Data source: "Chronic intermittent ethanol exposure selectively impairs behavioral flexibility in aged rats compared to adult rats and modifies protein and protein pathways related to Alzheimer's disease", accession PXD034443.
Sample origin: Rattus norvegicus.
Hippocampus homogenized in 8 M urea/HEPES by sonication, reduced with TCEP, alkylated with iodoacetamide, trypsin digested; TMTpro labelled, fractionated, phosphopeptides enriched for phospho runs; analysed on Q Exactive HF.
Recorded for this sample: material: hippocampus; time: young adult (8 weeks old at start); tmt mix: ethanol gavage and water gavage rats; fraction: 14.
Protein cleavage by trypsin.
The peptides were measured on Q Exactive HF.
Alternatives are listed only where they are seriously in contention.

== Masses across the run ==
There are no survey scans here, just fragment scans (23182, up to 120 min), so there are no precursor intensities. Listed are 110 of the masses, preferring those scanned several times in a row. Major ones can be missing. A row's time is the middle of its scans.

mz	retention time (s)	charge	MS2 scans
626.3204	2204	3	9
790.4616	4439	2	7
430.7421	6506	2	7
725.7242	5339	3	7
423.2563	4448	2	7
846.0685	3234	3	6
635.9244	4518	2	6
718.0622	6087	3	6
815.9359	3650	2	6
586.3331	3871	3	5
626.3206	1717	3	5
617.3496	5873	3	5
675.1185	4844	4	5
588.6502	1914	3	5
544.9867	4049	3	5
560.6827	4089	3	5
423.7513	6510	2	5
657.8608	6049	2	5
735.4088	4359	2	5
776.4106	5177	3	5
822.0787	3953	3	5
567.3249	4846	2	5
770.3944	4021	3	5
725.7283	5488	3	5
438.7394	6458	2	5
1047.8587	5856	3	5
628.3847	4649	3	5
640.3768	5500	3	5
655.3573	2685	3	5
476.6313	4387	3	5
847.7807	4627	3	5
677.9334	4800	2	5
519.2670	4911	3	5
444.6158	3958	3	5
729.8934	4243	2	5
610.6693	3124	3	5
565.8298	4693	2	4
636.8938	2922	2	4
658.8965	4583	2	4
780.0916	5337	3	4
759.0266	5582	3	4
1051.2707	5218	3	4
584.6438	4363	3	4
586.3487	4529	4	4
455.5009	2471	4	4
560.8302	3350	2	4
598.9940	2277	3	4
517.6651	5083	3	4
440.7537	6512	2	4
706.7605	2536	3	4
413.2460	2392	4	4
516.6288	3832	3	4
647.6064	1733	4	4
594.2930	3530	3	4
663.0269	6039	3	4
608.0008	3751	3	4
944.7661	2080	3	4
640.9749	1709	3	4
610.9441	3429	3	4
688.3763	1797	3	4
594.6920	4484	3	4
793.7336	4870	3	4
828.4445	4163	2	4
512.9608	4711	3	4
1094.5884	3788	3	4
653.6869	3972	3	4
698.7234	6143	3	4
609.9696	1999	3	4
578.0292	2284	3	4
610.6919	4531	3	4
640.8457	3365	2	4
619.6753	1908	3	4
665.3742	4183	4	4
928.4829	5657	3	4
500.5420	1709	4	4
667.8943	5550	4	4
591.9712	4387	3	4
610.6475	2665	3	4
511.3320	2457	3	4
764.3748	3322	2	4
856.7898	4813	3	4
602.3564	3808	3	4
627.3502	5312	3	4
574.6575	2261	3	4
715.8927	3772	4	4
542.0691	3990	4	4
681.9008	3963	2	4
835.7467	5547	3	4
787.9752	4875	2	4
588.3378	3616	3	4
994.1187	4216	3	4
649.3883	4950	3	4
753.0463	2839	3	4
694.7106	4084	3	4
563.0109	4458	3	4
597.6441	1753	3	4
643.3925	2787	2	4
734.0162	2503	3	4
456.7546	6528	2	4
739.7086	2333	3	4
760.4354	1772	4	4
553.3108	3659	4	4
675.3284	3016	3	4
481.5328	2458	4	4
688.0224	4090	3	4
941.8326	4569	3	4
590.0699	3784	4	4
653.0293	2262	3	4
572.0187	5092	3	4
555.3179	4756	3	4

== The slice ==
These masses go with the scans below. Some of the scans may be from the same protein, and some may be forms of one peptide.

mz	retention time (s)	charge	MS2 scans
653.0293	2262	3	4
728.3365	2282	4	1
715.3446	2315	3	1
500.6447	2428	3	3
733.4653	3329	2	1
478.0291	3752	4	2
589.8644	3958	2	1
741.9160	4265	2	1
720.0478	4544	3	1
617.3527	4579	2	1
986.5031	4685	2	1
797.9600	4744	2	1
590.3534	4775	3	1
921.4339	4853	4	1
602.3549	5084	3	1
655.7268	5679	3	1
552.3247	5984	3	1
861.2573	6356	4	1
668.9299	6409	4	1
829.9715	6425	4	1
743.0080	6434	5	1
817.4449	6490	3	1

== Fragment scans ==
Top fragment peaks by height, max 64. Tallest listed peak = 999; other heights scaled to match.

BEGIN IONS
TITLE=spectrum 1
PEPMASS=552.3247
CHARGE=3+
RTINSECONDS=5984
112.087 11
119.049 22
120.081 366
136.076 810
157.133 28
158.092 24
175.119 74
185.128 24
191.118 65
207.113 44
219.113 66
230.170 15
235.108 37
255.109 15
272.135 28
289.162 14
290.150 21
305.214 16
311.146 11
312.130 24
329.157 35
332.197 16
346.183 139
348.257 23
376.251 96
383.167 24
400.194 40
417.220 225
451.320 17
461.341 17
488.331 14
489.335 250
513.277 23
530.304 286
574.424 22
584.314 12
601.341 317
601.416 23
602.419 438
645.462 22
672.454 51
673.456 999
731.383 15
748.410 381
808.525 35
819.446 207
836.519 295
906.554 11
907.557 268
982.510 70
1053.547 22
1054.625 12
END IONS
Identified fragments: y1 = 175.12, y2 = 289.16, y3 = 346.18, y4 = 417.22, y5 = 530.30, y6 = 601.34, y7 = 748.41, y8 = 819.45, y9 = 982.51, y10 = 1053.55, b1 = 376.25, b2 = 489.34, b3 = 602.42, b4 = 673.46, b5 = 836.52, b6 = 907.56, b7 = 1054.63, y1-17 = 158.09, y2-17 = 272.14, y3-17 = 329.16, y4-17 = 400.19, y5-17 = 513.28, y6-17 = 584.31, y7-17 = 731.38, a1 = 348.26, a2 = 461.34, a3 = 574.42, a4 = 645.46, a5 = 808.53, int LA-28 = 157.13, int LA = 185.13, int AF-28 = 191.12, int AY-28 = 207.11, int AF = 219.11, int AY = 235.11, int AFA = 290.15, int FAL = 332.20, imm R-17 = 112.09, imm F = 120.08, imm Y = 136.08, cleaved tag = 305.21
Peptide: [TMTpro]-ALLAYAFALAGNR (near certain, 99%)

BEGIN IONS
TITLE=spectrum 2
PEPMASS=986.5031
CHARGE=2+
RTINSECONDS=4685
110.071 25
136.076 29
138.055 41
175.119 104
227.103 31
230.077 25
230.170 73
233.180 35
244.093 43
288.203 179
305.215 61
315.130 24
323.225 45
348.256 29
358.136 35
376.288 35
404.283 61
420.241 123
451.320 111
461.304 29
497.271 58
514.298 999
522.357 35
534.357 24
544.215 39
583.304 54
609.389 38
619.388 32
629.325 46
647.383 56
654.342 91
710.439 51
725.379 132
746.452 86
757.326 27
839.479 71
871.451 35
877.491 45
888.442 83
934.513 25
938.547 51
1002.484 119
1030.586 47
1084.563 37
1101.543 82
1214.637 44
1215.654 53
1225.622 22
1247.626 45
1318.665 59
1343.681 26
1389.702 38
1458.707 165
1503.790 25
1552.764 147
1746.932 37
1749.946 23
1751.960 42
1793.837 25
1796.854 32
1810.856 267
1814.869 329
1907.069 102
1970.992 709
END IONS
Identified fragments: y1 = 175.12, y2 = 288.20, y4 = 514.30, y5 = 629.33, y7 = 871.45, y9 = 1084.56, y10 = 1247.63, y11 = 1318.67, y12 = 1389.70, y13 = 1552.76, b1 = 420.24, b2 = 583.30, b3 = 654.34, b4 = 725.38, b5 = 888.44, b6 = 1002.48, b8 = 1214.64, b9 = 1343.68, b10 = 1458.71, y4-17 = 497.27, int PE = 227.10, imm Y = 136.08, cleaved tag = 305.22
Peptide: [TMTpro]-DYAAYNVLEDPELR (near certain, 99%)

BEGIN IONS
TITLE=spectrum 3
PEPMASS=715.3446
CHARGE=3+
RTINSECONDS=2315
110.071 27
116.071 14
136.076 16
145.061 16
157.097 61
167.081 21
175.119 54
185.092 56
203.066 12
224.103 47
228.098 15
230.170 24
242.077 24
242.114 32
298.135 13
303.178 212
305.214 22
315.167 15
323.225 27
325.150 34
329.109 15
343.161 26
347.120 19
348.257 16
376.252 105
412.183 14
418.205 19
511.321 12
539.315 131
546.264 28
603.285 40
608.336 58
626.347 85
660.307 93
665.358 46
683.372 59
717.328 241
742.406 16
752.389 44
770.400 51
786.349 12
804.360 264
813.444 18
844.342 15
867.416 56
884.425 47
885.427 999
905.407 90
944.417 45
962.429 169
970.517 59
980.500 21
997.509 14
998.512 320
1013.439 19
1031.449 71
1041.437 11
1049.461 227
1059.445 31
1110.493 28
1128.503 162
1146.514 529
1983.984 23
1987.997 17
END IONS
Identified fragments: y1 = 175.12, y3 = 303.18, y4 = 418.21, y6 = 546.26, y7 = 603.29, y8 = 660.31, y9 = 717.33, y10 = 804.36, y11 = 905.41, y12 = 962.43, y13 = 1049.46, y14 = 1146.51, b1 = 376.25, b2 = 539.32, b3 = 626.35, b4 = 683.37, b5 = 770.40, b6 = 885.43, b7 = 998.51, y10-18 = 786.35, y12-18 = 944.42, y13-18 = 1031.45, y14-18 = 1128.50, b3-18 = 608.34, b4-18 = 665.36, b5-18 = 752.39, b6-18 = 867.42, b7-18 = 980.50, a1 = 348.26, a2 = 511.32, a5 = 742.41, a7 = 970.52, int SG = 145.06, int PS-28 = 157.10, int PS-18 = 167.08, int PS = 185.09, int SD = 203.07, int PSG-18 = 224.10, int PSG = 242.11, int PSGT = 343.16, int SGSD = 347.12, imm Y = 136.08, cleaved tag = 305.21
Peptide: [TMTpro]-AYSGSDLPSGTSGGGGADGAR (near certain, 99%)

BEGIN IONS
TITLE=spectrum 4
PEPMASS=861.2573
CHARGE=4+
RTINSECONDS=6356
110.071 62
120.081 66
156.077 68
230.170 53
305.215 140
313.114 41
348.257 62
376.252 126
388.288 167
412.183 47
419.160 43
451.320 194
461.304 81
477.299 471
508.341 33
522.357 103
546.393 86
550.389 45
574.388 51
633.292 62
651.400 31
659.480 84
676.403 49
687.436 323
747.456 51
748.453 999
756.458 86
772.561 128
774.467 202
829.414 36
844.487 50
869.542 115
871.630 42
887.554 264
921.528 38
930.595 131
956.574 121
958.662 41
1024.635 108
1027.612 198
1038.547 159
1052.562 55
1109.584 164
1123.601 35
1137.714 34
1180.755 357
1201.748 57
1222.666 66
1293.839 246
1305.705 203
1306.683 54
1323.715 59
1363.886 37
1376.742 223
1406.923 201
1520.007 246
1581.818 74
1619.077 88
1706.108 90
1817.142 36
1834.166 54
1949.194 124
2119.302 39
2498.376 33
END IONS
Identified fragments: y1 = 451.32, y2 = 522.36, y3 = 651.40, y4 = 748.45, y5 = 1180.76, y6 = 1293.84, y7 = 1406.92, y8 = 1520.01, y9 = 1619.08, y10 = 1706.11, y11 = 1834.17, y12 = 1949.19, y13^2 = 1024.64, y14 = 2119.30, b1 = 376.25, b2 = 477.30, b4 = 687.44, b5 = 774.47, b6 = 887.55, b7 = 1038.55, b8 = 1109.58, b9 = 1222.67, b10 = 1323.72, y11-17 = 1817.14, b5-18 = 756.46, b6-18 = 869.54, b10-18 = 1305.71, b11-18 = 1376.74, a1 = 348.26, int LK[TMTpro] = 546.39, int PLSLC[Trioxidation]A = 633.29, int LLK[TMTpro] = 659.48, int LLLK[TMTpro] = 772.56, cleaved tag = 305.22
Peptide: [TMTpro]-ATPLSLC[Trioxidation]ALTAVDQSVLLLK[TMTpro]PEAK[TMTpro] (very likely, 90%)

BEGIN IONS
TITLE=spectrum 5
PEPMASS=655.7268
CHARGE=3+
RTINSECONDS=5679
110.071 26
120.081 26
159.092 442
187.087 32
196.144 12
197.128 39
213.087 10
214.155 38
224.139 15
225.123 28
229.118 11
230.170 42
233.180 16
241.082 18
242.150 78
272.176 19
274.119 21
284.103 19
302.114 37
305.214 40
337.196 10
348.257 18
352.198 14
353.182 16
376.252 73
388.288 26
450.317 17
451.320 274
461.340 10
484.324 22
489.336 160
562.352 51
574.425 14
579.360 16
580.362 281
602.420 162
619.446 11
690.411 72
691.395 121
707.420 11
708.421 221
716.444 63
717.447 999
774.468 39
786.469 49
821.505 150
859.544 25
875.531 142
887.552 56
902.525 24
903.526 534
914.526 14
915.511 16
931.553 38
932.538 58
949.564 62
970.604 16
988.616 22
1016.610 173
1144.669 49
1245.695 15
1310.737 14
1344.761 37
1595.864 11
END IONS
Identified fragments: y1 = 451.32, y2 = 580.36, y3 = 708.42, y4 = 821.51, y5 = 949.56, b1 = 376.25, b2 = 489.34, b3 = 602.42, b4 = 717.45, b5 = 903.53, b6 = 1016.61, b7 = 1144.67, y2-18 = 562.35, y3-18 = 690.41, y3-17 = 691.40, y5-18 = 931.55, y5-17 = 932.54, a1 = 348.26, a2 = 461.34, a3 = 574.43, a5 = 875.53, a6 = 988.62, int IQ-28 = 214.16, int ID = 229.12, int IQ = 242.15, int DW-28 = 274.12, int DW = 302.11, imm W = 159.09, cleaved tag = 305.21
Peptide: [TMTpro]-ALIDWIQLQEK[TMTpro] (near certain, 99%)

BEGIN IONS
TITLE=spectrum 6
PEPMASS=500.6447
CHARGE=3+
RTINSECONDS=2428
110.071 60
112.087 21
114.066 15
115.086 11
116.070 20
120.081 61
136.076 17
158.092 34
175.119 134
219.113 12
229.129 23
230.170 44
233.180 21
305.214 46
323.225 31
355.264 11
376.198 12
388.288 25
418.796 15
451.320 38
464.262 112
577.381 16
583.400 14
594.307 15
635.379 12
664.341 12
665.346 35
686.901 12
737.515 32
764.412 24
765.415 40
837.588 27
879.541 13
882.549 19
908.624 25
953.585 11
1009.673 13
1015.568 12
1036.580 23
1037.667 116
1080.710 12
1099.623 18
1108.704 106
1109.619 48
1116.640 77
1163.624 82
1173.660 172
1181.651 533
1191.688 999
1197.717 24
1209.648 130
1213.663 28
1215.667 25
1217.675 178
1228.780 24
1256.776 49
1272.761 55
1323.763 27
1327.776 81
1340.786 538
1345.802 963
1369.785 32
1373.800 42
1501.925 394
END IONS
Identified fragments: y1 = 175.12, y4 = 464.26, y6 = 664.34, b1 = 737.52, b2^2 = 418.80, y1-17 = 158.09, y2-17 = 229.13, y3-17 = 376.20, imm R-17 = 112.09, imm F = 120.08, cleaved tag = 305.21
Peptide: [TMTpro]-K[TMTpro]VAEAFAR (very likely, 90%)

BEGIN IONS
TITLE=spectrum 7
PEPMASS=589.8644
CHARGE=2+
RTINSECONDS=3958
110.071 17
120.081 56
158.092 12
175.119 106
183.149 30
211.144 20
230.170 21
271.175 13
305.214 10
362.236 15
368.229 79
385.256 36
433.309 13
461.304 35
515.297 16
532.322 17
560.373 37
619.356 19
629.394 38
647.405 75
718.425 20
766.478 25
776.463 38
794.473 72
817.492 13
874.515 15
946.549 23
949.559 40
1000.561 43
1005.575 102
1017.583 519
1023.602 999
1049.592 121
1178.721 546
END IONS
Identified fragments: y1 = 175.12, y3 = 385.26, y4 = 532.32, y5 = 619.36, y6 = 718.43, y7 = 817.49, b1 = 362.24, b2 = 461.30, b3 = 560.37, b4 = 647.41, b5 = 794.47, y1-17 = 158.09, y2-17 = 271.18, y3-17 = 368.23, y4-17 = 515.30, b4-18 = 629.39, b5-18 = 776.46, a2 = 433.31, a5 = 766.48, p = 1178.72, imm F = 120.08, cleaved tag = 305.21
Peptide: [TMTpro]-GVVSFPIR (near certain, 99%)

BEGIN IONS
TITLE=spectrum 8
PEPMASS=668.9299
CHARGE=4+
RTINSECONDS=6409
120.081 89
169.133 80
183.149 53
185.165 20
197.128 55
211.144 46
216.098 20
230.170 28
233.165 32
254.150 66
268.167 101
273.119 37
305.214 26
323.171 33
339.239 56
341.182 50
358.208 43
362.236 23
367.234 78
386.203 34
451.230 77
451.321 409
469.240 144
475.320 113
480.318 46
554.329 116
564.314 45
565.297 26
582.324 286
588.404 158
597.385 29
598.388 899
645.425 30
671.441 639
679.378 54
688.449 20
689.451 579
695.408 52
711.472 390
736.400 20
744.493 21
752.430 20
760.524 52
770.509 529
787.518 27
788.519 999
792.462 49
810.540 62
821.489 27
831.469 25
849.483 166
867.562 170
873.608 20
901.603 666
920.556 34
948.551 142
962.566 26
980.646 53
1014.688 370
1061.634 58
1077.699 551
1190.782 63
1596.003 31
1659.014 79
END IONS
Identified fragments: y1 = 451.32, y2 = 598.39, y3 = 711.47, y4 = 810.54, y5 = 867.56, y6 = 980.65, y7 = 1077.70, y8 = 1190.78, y13 = 1659.01, b1 = 362.24, b2 = 475.32, b3 = 588.40, b4 = 689.45, b5 = 788.52, b6 = 901.60, b7 = 1014.69, b13 = 1596.00, b4-18 = 671.44, b5-18 = 770.51, a5 = 760.52, a6 = 873.61, int PV-28 = 169.13, int IP-28 = 183.15, int PV = 197.13, int IP = 211.14, int SQ = 216.10, int PVG = 254.15, int PLG = 268.17, int GSQ = 273.12, int PVGS = 341.18, int IPVG = 367.23, int GSQL = 386.20, int PVGSQ = 469.24, int PLGVI = 480.32, int PVGSQL = 582.32, imm F = 120.08, cleaved tag = 305.21
Peptide: [TMTpro]-GILTVIIPVGSQLPLGVIFK[TMTpro] (near certain, 99%)

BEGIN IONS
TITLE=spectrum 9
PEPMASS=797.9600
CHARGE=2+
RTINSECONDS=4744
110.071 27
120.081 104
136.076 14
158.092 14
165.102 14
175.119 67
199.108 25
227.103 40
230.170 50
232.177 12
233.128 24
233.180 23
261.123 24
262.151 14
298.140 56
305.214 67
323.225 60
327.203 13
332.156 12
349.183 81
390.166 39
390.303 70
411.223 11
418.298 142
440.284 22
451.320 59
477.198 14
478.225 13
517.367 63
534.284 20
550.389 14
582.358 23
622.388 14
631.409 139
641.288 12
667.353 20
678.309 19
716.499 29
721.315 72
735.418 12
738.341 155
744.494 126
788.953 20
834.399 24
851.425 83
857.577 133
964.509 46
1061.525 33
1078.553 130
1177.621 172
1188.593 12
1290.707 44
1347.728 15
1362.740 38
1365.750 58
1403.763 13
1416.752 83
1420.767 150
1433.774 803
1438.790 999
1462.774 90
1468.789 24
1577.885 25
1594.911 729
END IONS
Identified fragments: y1 = 175.12, y2 = 262.15, y3 = 349.18, y4 = 478.23, y5 = 641.29, y6 = 738.34, y7 = 851.43, y8 = 964.51, y9 = 1078.55, y10 = 1177.62, b1 = 418.30, b2 = 517.37, b3 = 631.41, b4 = 744.49, b5 = 857.58, y1-17 = 158.09, y3-17 = 332.16, y6-17 = 721.32, y7-17 = 834.40, y9-17 = 1061.53, b10-17 = 1403.76, a1 = 390.30, a4 = 716.50, p-18^2 = 788.95, p = 1594.91, int VNI = 327.20, int PYE = 390.17, int VNIL = 440.28, int PYES = 477.20, imm Y = 136.08, cleaved tag = 305.21
Peptide: [TMTpro]-LVNILPYESSR (near certain, 99%)

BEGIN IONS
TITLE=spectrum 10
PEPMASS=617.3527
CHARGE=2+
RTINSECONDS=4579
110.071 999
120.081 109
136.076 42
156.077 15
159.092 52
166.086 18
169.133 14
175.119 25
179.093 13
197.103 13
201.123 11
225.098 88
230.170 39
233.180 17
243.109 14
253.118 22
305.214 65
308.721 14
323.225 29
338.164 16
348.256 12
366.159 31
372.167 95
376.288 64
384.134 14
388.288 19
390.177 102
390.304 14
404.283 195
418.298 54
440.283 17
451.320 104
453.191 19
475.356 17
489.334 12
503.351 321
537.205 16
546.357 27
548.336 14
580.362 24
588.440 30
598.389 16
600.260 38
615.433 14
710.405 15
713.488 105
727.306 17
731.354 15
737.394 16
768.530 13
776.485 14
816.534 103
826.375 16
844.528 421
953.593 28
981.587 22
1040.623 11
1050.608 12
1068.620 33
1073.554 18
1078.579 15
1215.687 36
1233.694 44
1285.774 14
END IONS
Identified fragments: y1 = 166.09, y2 = 253.12, y3 = 390.18, y6 = 731.35, b1 = 404.28, b2 = 503.35, b4 = 713.49, b5 = 844.53, b6 = 981.59, b7 = 1068.62, y3-18 = 372.17, y5-18 = 600.26, b7-18 = 1050.61, a1 = 376.29, a2 = 475.36, a3 = 588.44, a5 = 816.53, a6 = 953.59, a7 = 1040.62, p = 1233.69, int HS-28 = 197.10, int HS = 225.10, int PMH = 366.16, int PMHS = 453.19, imm H = 110.07, imm F = 120.08, cleaved tag = 305.21
Peptide: [TMTpro]-VVLPMHSF (near certain, 98%)

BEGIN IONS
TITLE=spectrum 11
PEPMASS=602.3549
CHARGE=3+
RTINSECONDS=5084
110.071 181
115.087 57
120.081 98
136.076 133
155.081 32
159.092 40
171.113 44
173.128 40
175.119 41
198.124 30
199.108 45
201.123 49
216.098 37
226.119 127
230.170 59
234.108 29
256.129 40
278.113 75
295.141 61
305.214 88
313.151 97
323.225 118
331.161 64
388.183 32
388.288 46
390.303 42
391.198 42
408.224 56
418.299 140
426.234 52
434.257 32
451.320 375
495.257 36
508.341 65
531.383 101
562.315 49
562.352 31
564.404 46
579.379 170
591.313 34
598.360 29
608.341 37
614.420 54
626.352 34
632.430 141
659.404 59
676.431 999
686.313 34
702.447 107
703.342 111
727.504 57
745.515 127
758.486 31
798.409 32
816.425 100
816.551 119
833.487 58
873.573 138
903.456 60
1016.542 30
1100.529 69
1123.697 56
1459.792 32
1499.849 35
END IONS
Identified fragments: y1 = 451.32, y2 = 579.38, y3 = 676.43, b2 = 201.12, b4 = 426.23, b6 = 626.35, b8 = 903.46, b9 = 1016.54, y2-17 = 562.35, y3-17 = 659.40, b4-18 = 408.22, b5-18 = 495.26, b6-18 = 608.34, a2 = 173.13, a6 = 598.36, int SPQ-18 = 295.14, int SPQ = 313.15, int IYN = 391.20, int PQSIYN = 703.34, imm Y = 136.08, cleaved tag = 305.21
Peptide: LSPQSIYNLLPQK[TMTpro] (near certain, 99%)

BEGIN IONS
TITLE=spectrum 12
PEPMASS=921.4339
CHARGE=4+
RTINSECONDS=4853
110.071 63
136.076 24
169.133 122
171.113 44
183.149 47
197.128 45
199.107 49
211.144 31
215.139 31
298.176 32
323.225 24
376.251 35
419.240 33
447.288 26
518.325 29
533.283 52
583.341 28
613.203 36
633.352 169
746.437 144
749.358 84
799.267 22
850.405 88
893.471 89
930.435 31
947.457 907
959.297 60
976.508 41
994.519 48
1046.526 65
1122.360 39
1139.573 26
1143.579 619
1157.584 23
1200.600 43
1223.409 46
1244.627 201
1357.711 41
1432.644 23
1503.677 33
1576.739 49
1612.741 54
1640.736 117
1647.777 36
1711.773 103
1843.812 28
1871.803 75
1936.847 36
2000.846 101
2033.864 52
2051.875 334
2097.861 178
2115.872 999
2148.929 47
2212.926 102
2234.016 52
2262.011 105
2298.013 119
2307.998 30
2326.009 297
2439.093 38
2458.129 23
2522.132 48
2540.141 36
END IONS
Identified fragments: y3 = 419.24, y4 = 533.28, y6 = 749.36, y7 = 850.41, y8 = 947.46, y9 = 1046.53, y10 = 1143.58, y11 = 1244.63, y12 = 1357.71, b1 = 376.25, b2 = 447.29, b3 = 518.33, b4 = 633.35, b5 = 746.44, b6 = 893.47, b7 = 994.52, b8 = 1157.58, b10 = 1432.64, b11 = 1503.68, b12 = 1640.74, b13 = 1711.77, b14 = 1871.80, b15 = 2000.85, b16 = 2115.87, b17 = 2212.93, b18 = 2326.01, b19 = 2439.09, b20 = 2540.14, y8-17 = 930.44, b7-18 = 976.51, b8-18 = 1139.57, b12-64 = 1576.74, b13-64 = 1647.78, b15-64 = 1936.85, b16-64 = 2051.88, b16-18 = 2097.86, b17-64 = 2148.93, b18-64 = 2262.01, b18-18 = 2308.00, b20-18 = 2522.13, a12 = 1612.74, a14 = 1843.81, a18 = 2298.01, int PV-28 = 169.13, int TP-28 = 171.11, int PL-28 = 183.15, int PV = 197.13, int TP = 199.11, int PL = 211.14, int IT = 215.14, int TPV = 298.18, imm H = 110.07, imm Y = 136.08
Peptide: [TMTpro]-AAADLM[Oxidation]TYC[Carbamidomethyl]DAHAC[Carbamidomethyl]EDPLITPVPTSENPFR (near certain, 99%)

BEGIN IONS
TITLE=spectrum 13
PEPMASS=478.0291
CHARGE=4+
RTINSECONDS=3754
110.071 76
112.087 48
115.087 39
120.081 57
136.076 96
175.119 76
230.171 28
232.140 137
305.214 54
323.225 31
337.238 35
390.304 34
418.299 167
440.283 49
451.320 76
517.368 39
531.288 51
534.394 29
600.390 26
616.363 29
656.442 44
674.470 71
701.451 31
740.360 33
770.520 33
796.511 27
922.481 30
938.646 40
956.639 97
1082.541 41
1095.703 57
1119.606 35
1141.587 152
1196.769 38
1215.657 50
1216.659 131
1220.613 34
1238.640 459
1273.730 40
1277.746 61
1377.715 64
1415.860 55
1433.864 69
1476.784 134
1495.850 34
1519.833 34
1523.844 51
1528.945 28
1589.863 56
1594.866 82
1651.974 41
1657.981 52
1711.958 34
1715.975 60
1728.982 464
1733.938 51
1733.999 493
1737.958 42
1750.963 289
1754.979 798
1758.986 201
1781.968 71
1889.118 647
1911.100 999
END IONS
Identified fragments: -
Peptide: unidentified

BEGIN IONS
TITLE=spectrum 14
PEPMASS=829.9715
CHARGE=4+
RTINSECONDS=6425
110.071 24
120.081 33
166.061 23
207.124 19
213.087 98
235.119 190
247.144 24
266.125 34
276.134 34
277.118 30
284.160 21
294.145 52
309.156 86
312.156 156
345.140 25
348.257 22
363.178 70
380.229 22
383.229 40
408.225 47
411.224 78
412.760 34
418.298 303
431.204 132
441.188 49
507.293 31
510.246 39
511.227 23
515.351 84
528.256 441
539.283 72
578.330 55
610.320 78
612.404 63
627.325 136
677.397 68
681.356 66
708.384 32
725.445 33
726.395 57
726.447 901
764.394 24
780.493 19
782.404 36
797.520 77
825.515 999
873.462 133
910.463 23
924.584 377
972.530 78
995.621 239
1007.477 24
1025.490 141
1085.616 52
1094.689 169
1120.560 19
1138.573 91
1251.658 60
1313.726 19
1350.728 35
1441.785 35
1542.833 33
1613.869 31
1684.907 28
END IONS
Identified fragments: y2 = 294.15, y3 = 431.20, y4 = 528.26, y5 = 627.33, y6 = 726.40, y7 = 873.46, y8 = 972.53, y9 = 1085.62, y11 = 1313.73, y13 = 1441.79, y14 = 1542.83, y15 = 1613.87, y16 = 1684.91, b1 = 418.30, b2 = 515.35, b3 = 612.40, b4 = 726.45, b5 = 825.52, b6 = 924.58, b7 = 995.62, b8 = 1094.69, y2-18 = 276.13, y2-17 = 277.12, y4-18 = 510.25, y4-17 = 511.23, a5 = 797.52, int PH-28 = 207.12, int PD = 213.09, int PH = 235.12, int VF = 247.14, int HQ = 266.13, int PPN = 309.16, int VPD = 312.16, int TGAD = 345.14, int PHQ = 363.18, int PPNV = 408.23, int VPDV = 411.22, int PPNVV = 507.29, int PDVVQ = 539.28, int PPNVVA = 578.33, int PDVVQA = 610.32, imm H = 110.07, imm F = 120.08
Peptide: [TMTpro]-LPPNVVAVPDVVQAATGADILVFVVPHQF (near certain, 99%)

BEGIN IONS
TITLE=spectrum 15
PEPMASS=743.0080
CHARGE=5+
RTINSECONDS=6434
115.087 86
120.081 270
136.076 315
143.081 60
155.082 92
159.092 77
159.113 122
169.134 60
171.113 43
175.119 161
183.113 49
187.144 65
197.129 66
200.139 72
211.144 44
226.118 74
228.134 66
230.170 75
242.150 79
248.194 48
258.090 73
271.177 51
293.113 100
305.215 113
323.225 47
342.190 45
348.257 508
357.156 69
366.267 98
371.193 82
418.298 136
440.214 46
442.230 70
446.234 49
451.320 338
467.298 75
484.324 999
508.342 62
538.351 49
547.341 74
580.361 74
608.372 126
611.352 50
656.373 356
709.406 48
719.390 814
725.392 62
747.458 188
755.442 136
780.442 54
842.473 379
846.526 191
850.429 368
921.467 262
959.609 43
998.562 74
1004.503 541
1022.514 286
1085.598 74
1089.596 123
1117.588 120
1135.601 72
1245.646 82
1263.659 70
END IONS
Identified fragments: y1 = 451.32, y2 = 580.36, y3 = 709.41, y4 = 780.44, b1 = 418.30, b4 = 747.46, b5 = 846.53, b6 = 959.61, cleaved tag = 305.22
Peptide: [TMTpro]-LISEVIGESLGIPM[Oxidation]SVLMGANIASEVAEEK[TMTpro] (toss-up, 45%); alternatively [TMTpro]-LISEVIGESLGIPMSVLM[Oxidation]GANIASEVAEEK[TMTpro] (toss-up, 45%)

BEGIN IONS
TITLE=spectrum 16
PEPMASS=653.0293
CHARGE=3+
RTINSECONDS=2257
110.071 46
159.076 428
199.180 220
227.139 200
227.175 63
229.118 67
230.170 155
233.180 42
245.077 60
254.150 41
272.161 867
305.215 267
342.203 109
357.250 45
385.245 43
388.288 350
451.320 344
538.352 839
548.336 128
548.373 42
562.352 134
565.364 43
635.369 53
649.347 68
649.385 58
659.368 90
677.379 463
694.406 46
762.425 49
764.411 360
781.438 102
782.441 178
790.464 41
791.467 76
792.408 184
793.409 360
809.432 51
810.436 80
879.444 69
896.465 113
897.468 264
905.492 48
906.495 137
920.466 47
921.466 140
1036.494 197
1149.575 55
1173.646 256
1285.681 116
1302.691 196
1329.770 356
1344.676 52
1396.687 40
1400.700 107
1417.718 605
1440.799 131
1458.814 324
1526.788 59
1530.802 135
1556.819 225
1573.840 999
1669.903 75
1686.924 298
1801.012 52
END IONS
Identified fragments: y1 = 451.32, y2 = 538.35, y4 = 781.44, y5 = 896.47, b2 = 159.08, b3 = 272.16, b4 = 385.25, y3-18 = 635.37, y4-17 = 764.41, y5-17 = 879.44, b3-18 = 254.15, a4 = 357.25, int LID = 342.20, int DEK[TMTpro]-18 = 659.37, int DEK[TMTpro] = 677.38, int IDEK[TMTpro] = 790.46, int DEK[TMTpro]D = 792.41, cleaved tag = 305.22
Peptide: SALIDEK[TMTpro]DQDSK[TMTpro] (near certain, 99%)

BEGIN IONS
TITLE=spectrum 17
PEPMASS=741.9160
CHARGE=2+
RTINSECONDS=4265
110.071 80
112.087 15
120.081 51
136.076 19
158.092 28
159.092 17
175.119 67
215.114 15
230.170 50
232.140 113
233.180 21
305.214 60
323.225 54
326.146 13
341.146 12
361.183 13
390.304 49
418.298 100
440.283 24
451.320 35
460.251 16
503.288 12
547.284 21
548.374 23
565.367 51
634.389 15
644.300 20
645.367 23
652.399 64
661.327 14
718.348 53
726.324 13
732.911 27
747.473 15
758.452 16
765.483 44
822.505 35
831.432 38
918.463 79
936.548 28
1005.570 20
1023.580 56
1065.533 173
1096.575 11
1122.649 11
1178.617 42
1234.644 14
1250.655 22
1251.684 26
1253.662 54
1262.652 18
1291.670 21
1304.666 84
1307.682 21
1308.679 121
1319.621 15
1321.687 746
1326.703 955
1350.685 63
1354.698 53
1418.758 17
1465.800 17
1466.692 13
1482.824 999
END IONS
Identified fragments: y1 = 175.12, y2 = 232.14, y3 = 361.18, y4 = 460.25, y5 = 547.28, y6 = 661.33, y7 = 718.35, y8 = 831.43, y9 = 918.46, y10 = 1065.53, b1 = 418.30, b2 = 565.37, b3 = 652.40, b4 = 765.48, b5 = 822.51, b6 = 936.55, b7 = 1023.58, b8 = 1122.65, b9 = 1251.68, y1-17 = 158.09, y2-17 = 215.11, y6-17 = 644.30, b3-18 = 634.39, b4-18 = 747.47, b7-18 = 1005.57, a1 = 390.30, p-18^2 = 732.91, p = 1482.82, imm R-17 = 112.09, imm F = 120.08, cleaved tag = 305.21
Peptide: [TMTpro]-LFSIGNSVEGR (near certain, 99%)

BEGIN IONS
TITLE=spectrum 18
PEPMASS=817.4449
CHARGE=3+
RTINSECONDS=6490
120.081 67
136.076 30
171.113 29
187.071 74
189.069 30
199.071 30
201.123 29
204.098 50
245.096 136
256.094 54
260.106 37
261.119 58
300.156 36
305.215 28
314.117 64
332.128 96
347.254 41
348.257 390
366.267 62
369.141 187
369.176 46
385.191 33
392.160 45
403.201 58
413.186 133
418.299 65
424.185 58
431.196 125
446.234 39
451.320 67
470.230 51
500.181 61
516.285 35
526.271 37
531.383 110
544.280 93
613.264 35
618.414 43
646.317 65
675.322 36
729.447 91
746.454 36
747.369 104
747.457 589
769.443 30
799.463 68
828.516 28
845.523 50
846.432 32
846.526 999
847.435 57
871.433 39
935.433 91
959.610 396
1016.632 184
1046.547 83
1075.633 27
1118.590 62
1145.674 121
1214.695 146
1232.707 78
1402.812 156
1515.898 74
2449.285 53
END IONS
Identified fragments: y2 = 204.10, y3 = 261.12, y4 = 392.16, y9 = 935.43, b1 = 418.30, b2 = 531.38, b3 = 618.41, b4 = 747.46, b5 = 846.53, b6 = 959.61, b7 = 1016.63, b8 = 1145.67, b9 = 1232.71, b11 = 1402.81, b12 = 1515.90, y2-17 = 187.07, y9-64 = 871.43, b4-18 = 729.45, b5-18 = 828.52, b9-18 = 1214.70, int IG = 171.11, int MG = 189.07, int IS = 201.12, int PM[Oxidation] = 245.10, int MGA = 260.11, int IGE = 300.16, int PM[Oxidation]S-18 = 314.12, int PM[Oxidation]S = 332.13, int PM[Oxidation]SV = 431.20, int PM[Oxidation]SVL = 544.28, int PM[Oxidation]SVLM = 675.32, cleaved tag = 305.22
Peptide: [TMTpro]-LISEVIGESLGIPM[Oxidation]SVLMGAN (very likely, 90%)

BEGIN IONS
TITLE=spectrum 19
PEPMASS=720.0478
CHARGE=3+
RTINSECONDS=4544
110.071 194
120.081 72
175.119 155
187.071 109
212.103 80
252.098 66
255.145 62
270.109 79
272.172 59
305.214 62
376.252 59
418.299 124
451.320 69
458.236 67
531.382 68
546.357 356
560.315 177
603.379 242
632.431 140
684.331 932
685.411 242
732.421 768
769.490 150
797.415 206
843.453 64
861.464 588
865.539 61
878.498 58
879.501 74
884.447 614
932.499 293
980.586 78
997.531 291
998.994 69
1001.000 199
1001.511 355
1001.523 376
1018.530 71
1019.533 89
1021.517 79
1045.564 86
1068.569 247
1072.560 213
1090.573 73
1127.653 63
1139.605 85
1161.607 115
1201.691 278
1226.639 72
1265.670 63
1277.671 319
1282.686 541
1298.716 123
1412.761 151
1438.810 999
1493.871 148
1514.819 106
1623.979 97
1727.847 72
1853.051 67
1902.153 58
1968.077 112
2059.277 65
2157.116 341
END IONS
Identified fragments: y1 = 175.12, y2 = 272.17, y4 = 458.24, y6 = 684.33, y7 = 797.42, y8 = 884.45, y9 = 997.53, y10 = 1068.57, y11 = 1139.61, y12 = 1226.64, b1 = 376.25, b3 = 546.36, b4 = 603.38, b5 = 732.42, b6 = 861.46, b7 = 932.50, b8 = 1019.53, b9 = 1090.57, b10 = 1161.61, y2-17 = 255.15, b6-18 = 843.45, b8-18 = 1001.52, b9-18 = 1072.56, int GE = 187.07, cleaved tag = 305.21
Peptide: [TMTpro]-AGLGEEASAALSIPEDAPR (near certain, 99%)

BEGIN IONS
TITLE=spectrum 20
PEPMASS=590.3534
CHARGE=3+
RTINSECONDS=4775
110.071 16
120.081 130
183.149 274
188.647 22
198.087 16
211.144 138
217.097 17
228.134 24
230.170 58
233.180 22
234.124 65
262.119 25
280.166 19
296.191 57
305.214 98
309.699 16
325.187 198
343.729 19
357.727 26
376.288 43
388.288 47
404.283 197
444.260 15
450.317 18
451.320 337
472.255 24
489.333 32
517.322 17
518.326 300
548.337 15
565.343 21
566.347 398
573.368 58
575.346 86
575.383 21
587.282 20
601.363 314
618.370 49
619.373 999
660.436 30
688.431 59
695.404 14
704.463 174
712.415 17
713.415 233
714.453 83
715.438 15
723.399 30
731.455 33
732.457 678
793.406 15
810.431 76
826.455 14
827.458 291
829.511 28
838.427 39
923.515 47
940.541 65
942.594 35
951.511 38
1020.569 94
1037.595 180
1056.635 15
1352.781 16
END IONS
Identified fragments: y1 = 451.32, y2 = 566.35, y3 = 713.42, y4 = 827.46, y5 = 940.54, y6 = 1037.60, b1 = 404.28, b2 = 518.33, b3 = 619.37, b4 = 732.46, b5 = 829.51, b6 = 942.59, b7 = 1056.64, y2-18 = 548.34, y3-18 = 695.40, y4-17 = 810.43, y5-17 = 923.52, y6-17 = 1020.57, b3-18 = 601.36, b4-18 = 714.45, a1 = 376.29, a4 = 704.46, int LP-28 = 183.15, int LP = 211.14, int LN = 228.13, int NF-28 = 234.12, int NF = 262.12, int PLN = 325.19, int PLNF = 472.26, int PLNFD = 587.28, imm F = 120.08, cleaved tag = 305.21
Peptide: [TMTpro]-VNTLPLNFDK[TMTpro] (near certain, 99%)

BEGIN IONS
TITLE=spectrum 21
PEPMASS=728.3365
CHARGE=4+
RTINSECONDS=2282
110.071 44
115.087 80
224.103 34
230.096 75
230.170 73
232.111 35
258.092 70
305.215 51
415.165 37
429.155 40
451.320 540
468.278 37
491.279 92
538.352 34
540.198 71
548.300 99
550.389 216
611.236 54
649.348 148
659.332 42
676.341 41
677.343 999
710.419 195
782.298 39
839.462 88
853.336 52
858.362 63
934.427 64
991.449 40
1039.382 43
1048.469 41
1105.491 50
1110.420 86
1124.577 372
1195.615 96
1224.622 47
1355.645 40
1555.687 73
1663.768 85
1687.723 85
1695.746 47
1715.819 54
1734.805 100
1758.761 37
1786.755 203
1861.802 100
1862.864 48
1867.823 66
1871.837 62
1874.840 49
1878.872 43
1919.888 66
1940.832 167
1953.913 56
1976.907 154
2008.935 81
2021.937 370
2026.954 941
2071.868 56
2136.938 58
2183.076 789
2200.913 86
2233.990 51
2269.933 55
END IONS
Identified fragments: y1 = 451.32, y2 = 550.39, y3 = 710.42, y4 = 839.46, y7 = 1124.58, y8 = 1195.62, y9 = 1355.65, y13 = 1663.77, y14 = 1734.81, y16 = 1862.86, y17 = 1919.89, y18 = 1976.91, y19 = 2136.94, y20 = 2233.99, b2 = 491.28, b3 = 548.30, b4 = 677.34, b6 = 934.43, b7 = 991.45, b8 = 1048.47, b9 = 1105.49, b15 = 1555.69, b16^2 = 858.36, b17 = 1786.76, b19 = 1940.83, b20 = 2071.87, b21 = 2200.91, b4-18 = 659.33, a4 = 649.35, a17 = 1758.76, int PC[Carbamidomethyl]-28 = 230.10, int PC[Carbamidomethyl] = 258.09, int PGME = 415.17, int PC[Carbamidomethyl]GGG = 429.16, imm H = 110.07, cleaved tag = 305.22
Peptide: [TMTpro]-GEGEPC[Carbamidomethyl]GGGAAGGGHC[Carbamidomethyl]APGMEC[Carbamidomethyl]VK[TMTpro] (near certain, 99%)

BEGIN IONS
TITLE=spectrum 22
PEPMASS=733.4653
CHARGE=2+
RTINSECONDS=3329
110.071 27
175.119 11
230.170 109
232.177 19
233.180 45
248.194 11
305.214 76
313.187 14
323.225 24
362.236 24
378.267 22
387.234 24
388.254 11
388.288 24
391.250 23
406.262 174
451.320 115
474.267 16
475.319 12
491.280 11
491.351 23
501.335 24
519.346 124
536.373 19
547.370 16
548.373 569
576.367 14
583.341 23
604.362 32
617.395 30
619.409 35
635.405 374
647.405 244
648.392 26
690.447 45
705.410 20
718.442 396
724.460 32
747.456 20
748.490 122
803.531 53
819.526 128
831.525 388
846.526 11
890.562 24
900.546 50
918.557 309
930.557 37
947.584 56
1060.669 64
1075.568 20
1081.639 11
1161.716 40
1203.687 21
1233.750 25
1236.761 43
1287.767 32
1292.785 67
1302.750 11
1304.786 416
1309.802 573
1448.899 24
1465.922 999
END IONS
Identified fragments: y1 = 451.32, y2 = 548.37, y3 = 635.41, y4 = 748.49, y5 = 819.53, y6 = 947.58, y7 = 1060.67, b1 = 406.26, b2 = 519.35, b3 = 647.41, b4 = 718.44, b5 = 831.53, b6 = 918.56, y3-18 = 617.40, y6-17 = 930.56, b2-18 = 501.34, b6-18 = 900.55, a1 = 378.27, a2 = 491.35, a3 = 619.41, a4 = 690.45, a5 = 803.53, a6 = 890.56, p-18^2 = 724.46, p = 1465.92, int LQA = 313.19, cleaved tag = 305.21
Peptide: [TMTpro]-TLQAISPK[TMTpro] (near certain, 99%)

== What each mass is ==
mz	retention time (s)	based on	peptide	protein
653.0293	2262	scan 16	SALIDEK[TMTpro]DQDSK[TMTpro]	Glrx5
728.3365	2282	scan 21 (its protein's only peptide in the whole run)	[TMTpro]-GEGEPC[Carbamidomethyl]GGGAAGGGHC[Carbamidomethyl]APGMEC[Carbamidomethyl]VK[TMTpro]	Igfbp7 (rests on one peptide)
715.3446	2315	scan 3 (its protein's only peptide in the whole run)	[TMTpro]-AYSGSDLPSGTSGGGGADGAR	Znrf2 (rests on one peptide)
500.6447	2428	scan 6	[TMTpro]-K[TMTpro]VAEAFAR	Gpd1
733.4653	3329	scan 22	[TMTpro]-TLQAISPK[TMTpro]	a variant or close relative of Ptprs
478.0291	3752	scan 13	not assigned	-
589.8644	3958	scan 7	[TMTpro]-GVVSFPIR	A1m
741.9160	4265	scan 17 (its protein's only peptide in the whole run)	[TMTpro]-LFSIGNSVEGR	Cpd (rests on one peptide)
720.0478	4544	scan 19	[TMTpro]-AGLGEEASAALSIPEDAPR	Ptprs
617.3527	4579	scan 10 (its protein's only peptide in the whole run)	[TMTpro]-VVLPMHSF	Trappc10 (rests on one peptide)
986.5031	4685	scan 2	[TMTpro]-DYAAYNVLEDPELR	Glrx5
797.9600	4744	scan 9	[TMTpro]-LVNILPYESSR	Ptprs
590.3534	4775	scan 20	[TMTpro]-VNTLPLNFDK[TMTpro]	A1m
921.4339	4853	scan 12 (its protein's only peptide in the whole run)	[TMTpro]-AAADLM[Oxidation]TYC[Carbamidomethyl]DAHAC[Carbamidomethyl]EDPLITPVPTSENPFR	Gng3 (rests on one peptide)
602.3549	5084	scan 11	LSPQSIYNLLPQK[TMTpro]	A1m
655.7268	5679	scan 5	[TMTpro]-ALIDWIQLQEK[TMTpro]	Scaper
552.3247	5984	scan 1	[TMTpro]-ALLAYAFALAGNR	A1m
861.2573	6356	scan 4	[TMTpro]-ATPLSLC[Trioxidation]ALTAVDQSVLLLK[TMTpro]PEAK[TMTpro]	A1m
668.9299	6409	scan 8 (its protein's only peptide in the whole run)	[TMTpro]-GILTVIIPVGSQLPLGVIFK[TMTpro]	Lamp2 (rests on one peptide)
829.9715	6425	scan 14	[TMTpro]-LPPNVVAVPDVVQAATGADILVFVVPHQF	Gpd1
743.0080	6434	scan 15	[TMTpro]-LISEVIGESLGIPM[Oxidation]SVLMGANIASEVAEEK[TMTpro] (site uncertain)	Gpd1
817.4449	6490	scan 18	[TMTpro]-LISEVIGESLGIPM[Oxidation]SVLMGAN	Gpd1

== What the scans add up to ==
- Scans 1, 4, 7, 11 and 20: 5 peptides of Alpha-1-macroglobulin (A1m, Q63041). These scans cover residues 521-528, 588-624, 1162-1174 and 1369-1378 of its 1500 residues.
- Scans 2 and 16: 2 peptides of Glutaredoxin-related protein 5, mitochondrial (Glrx5, D4ADD7). These scans cover residues 142-155 and 203-214 of its 214 residues.
- Scans 6, 14, 15 and 18: 4 peptides of Glycerol-3-phosphate dehydrogenase [NAD(+)], cytoplasmic (Gpd1, O35077). These scans cover residues 69-97, 131-160 and 272-279 of its 349 residues.
- Scans 9, 19 and 22: 3 peptides of Receptor-type tyrosine-protein phosphatase S (Ptprs, Q64605) or of its close relatives.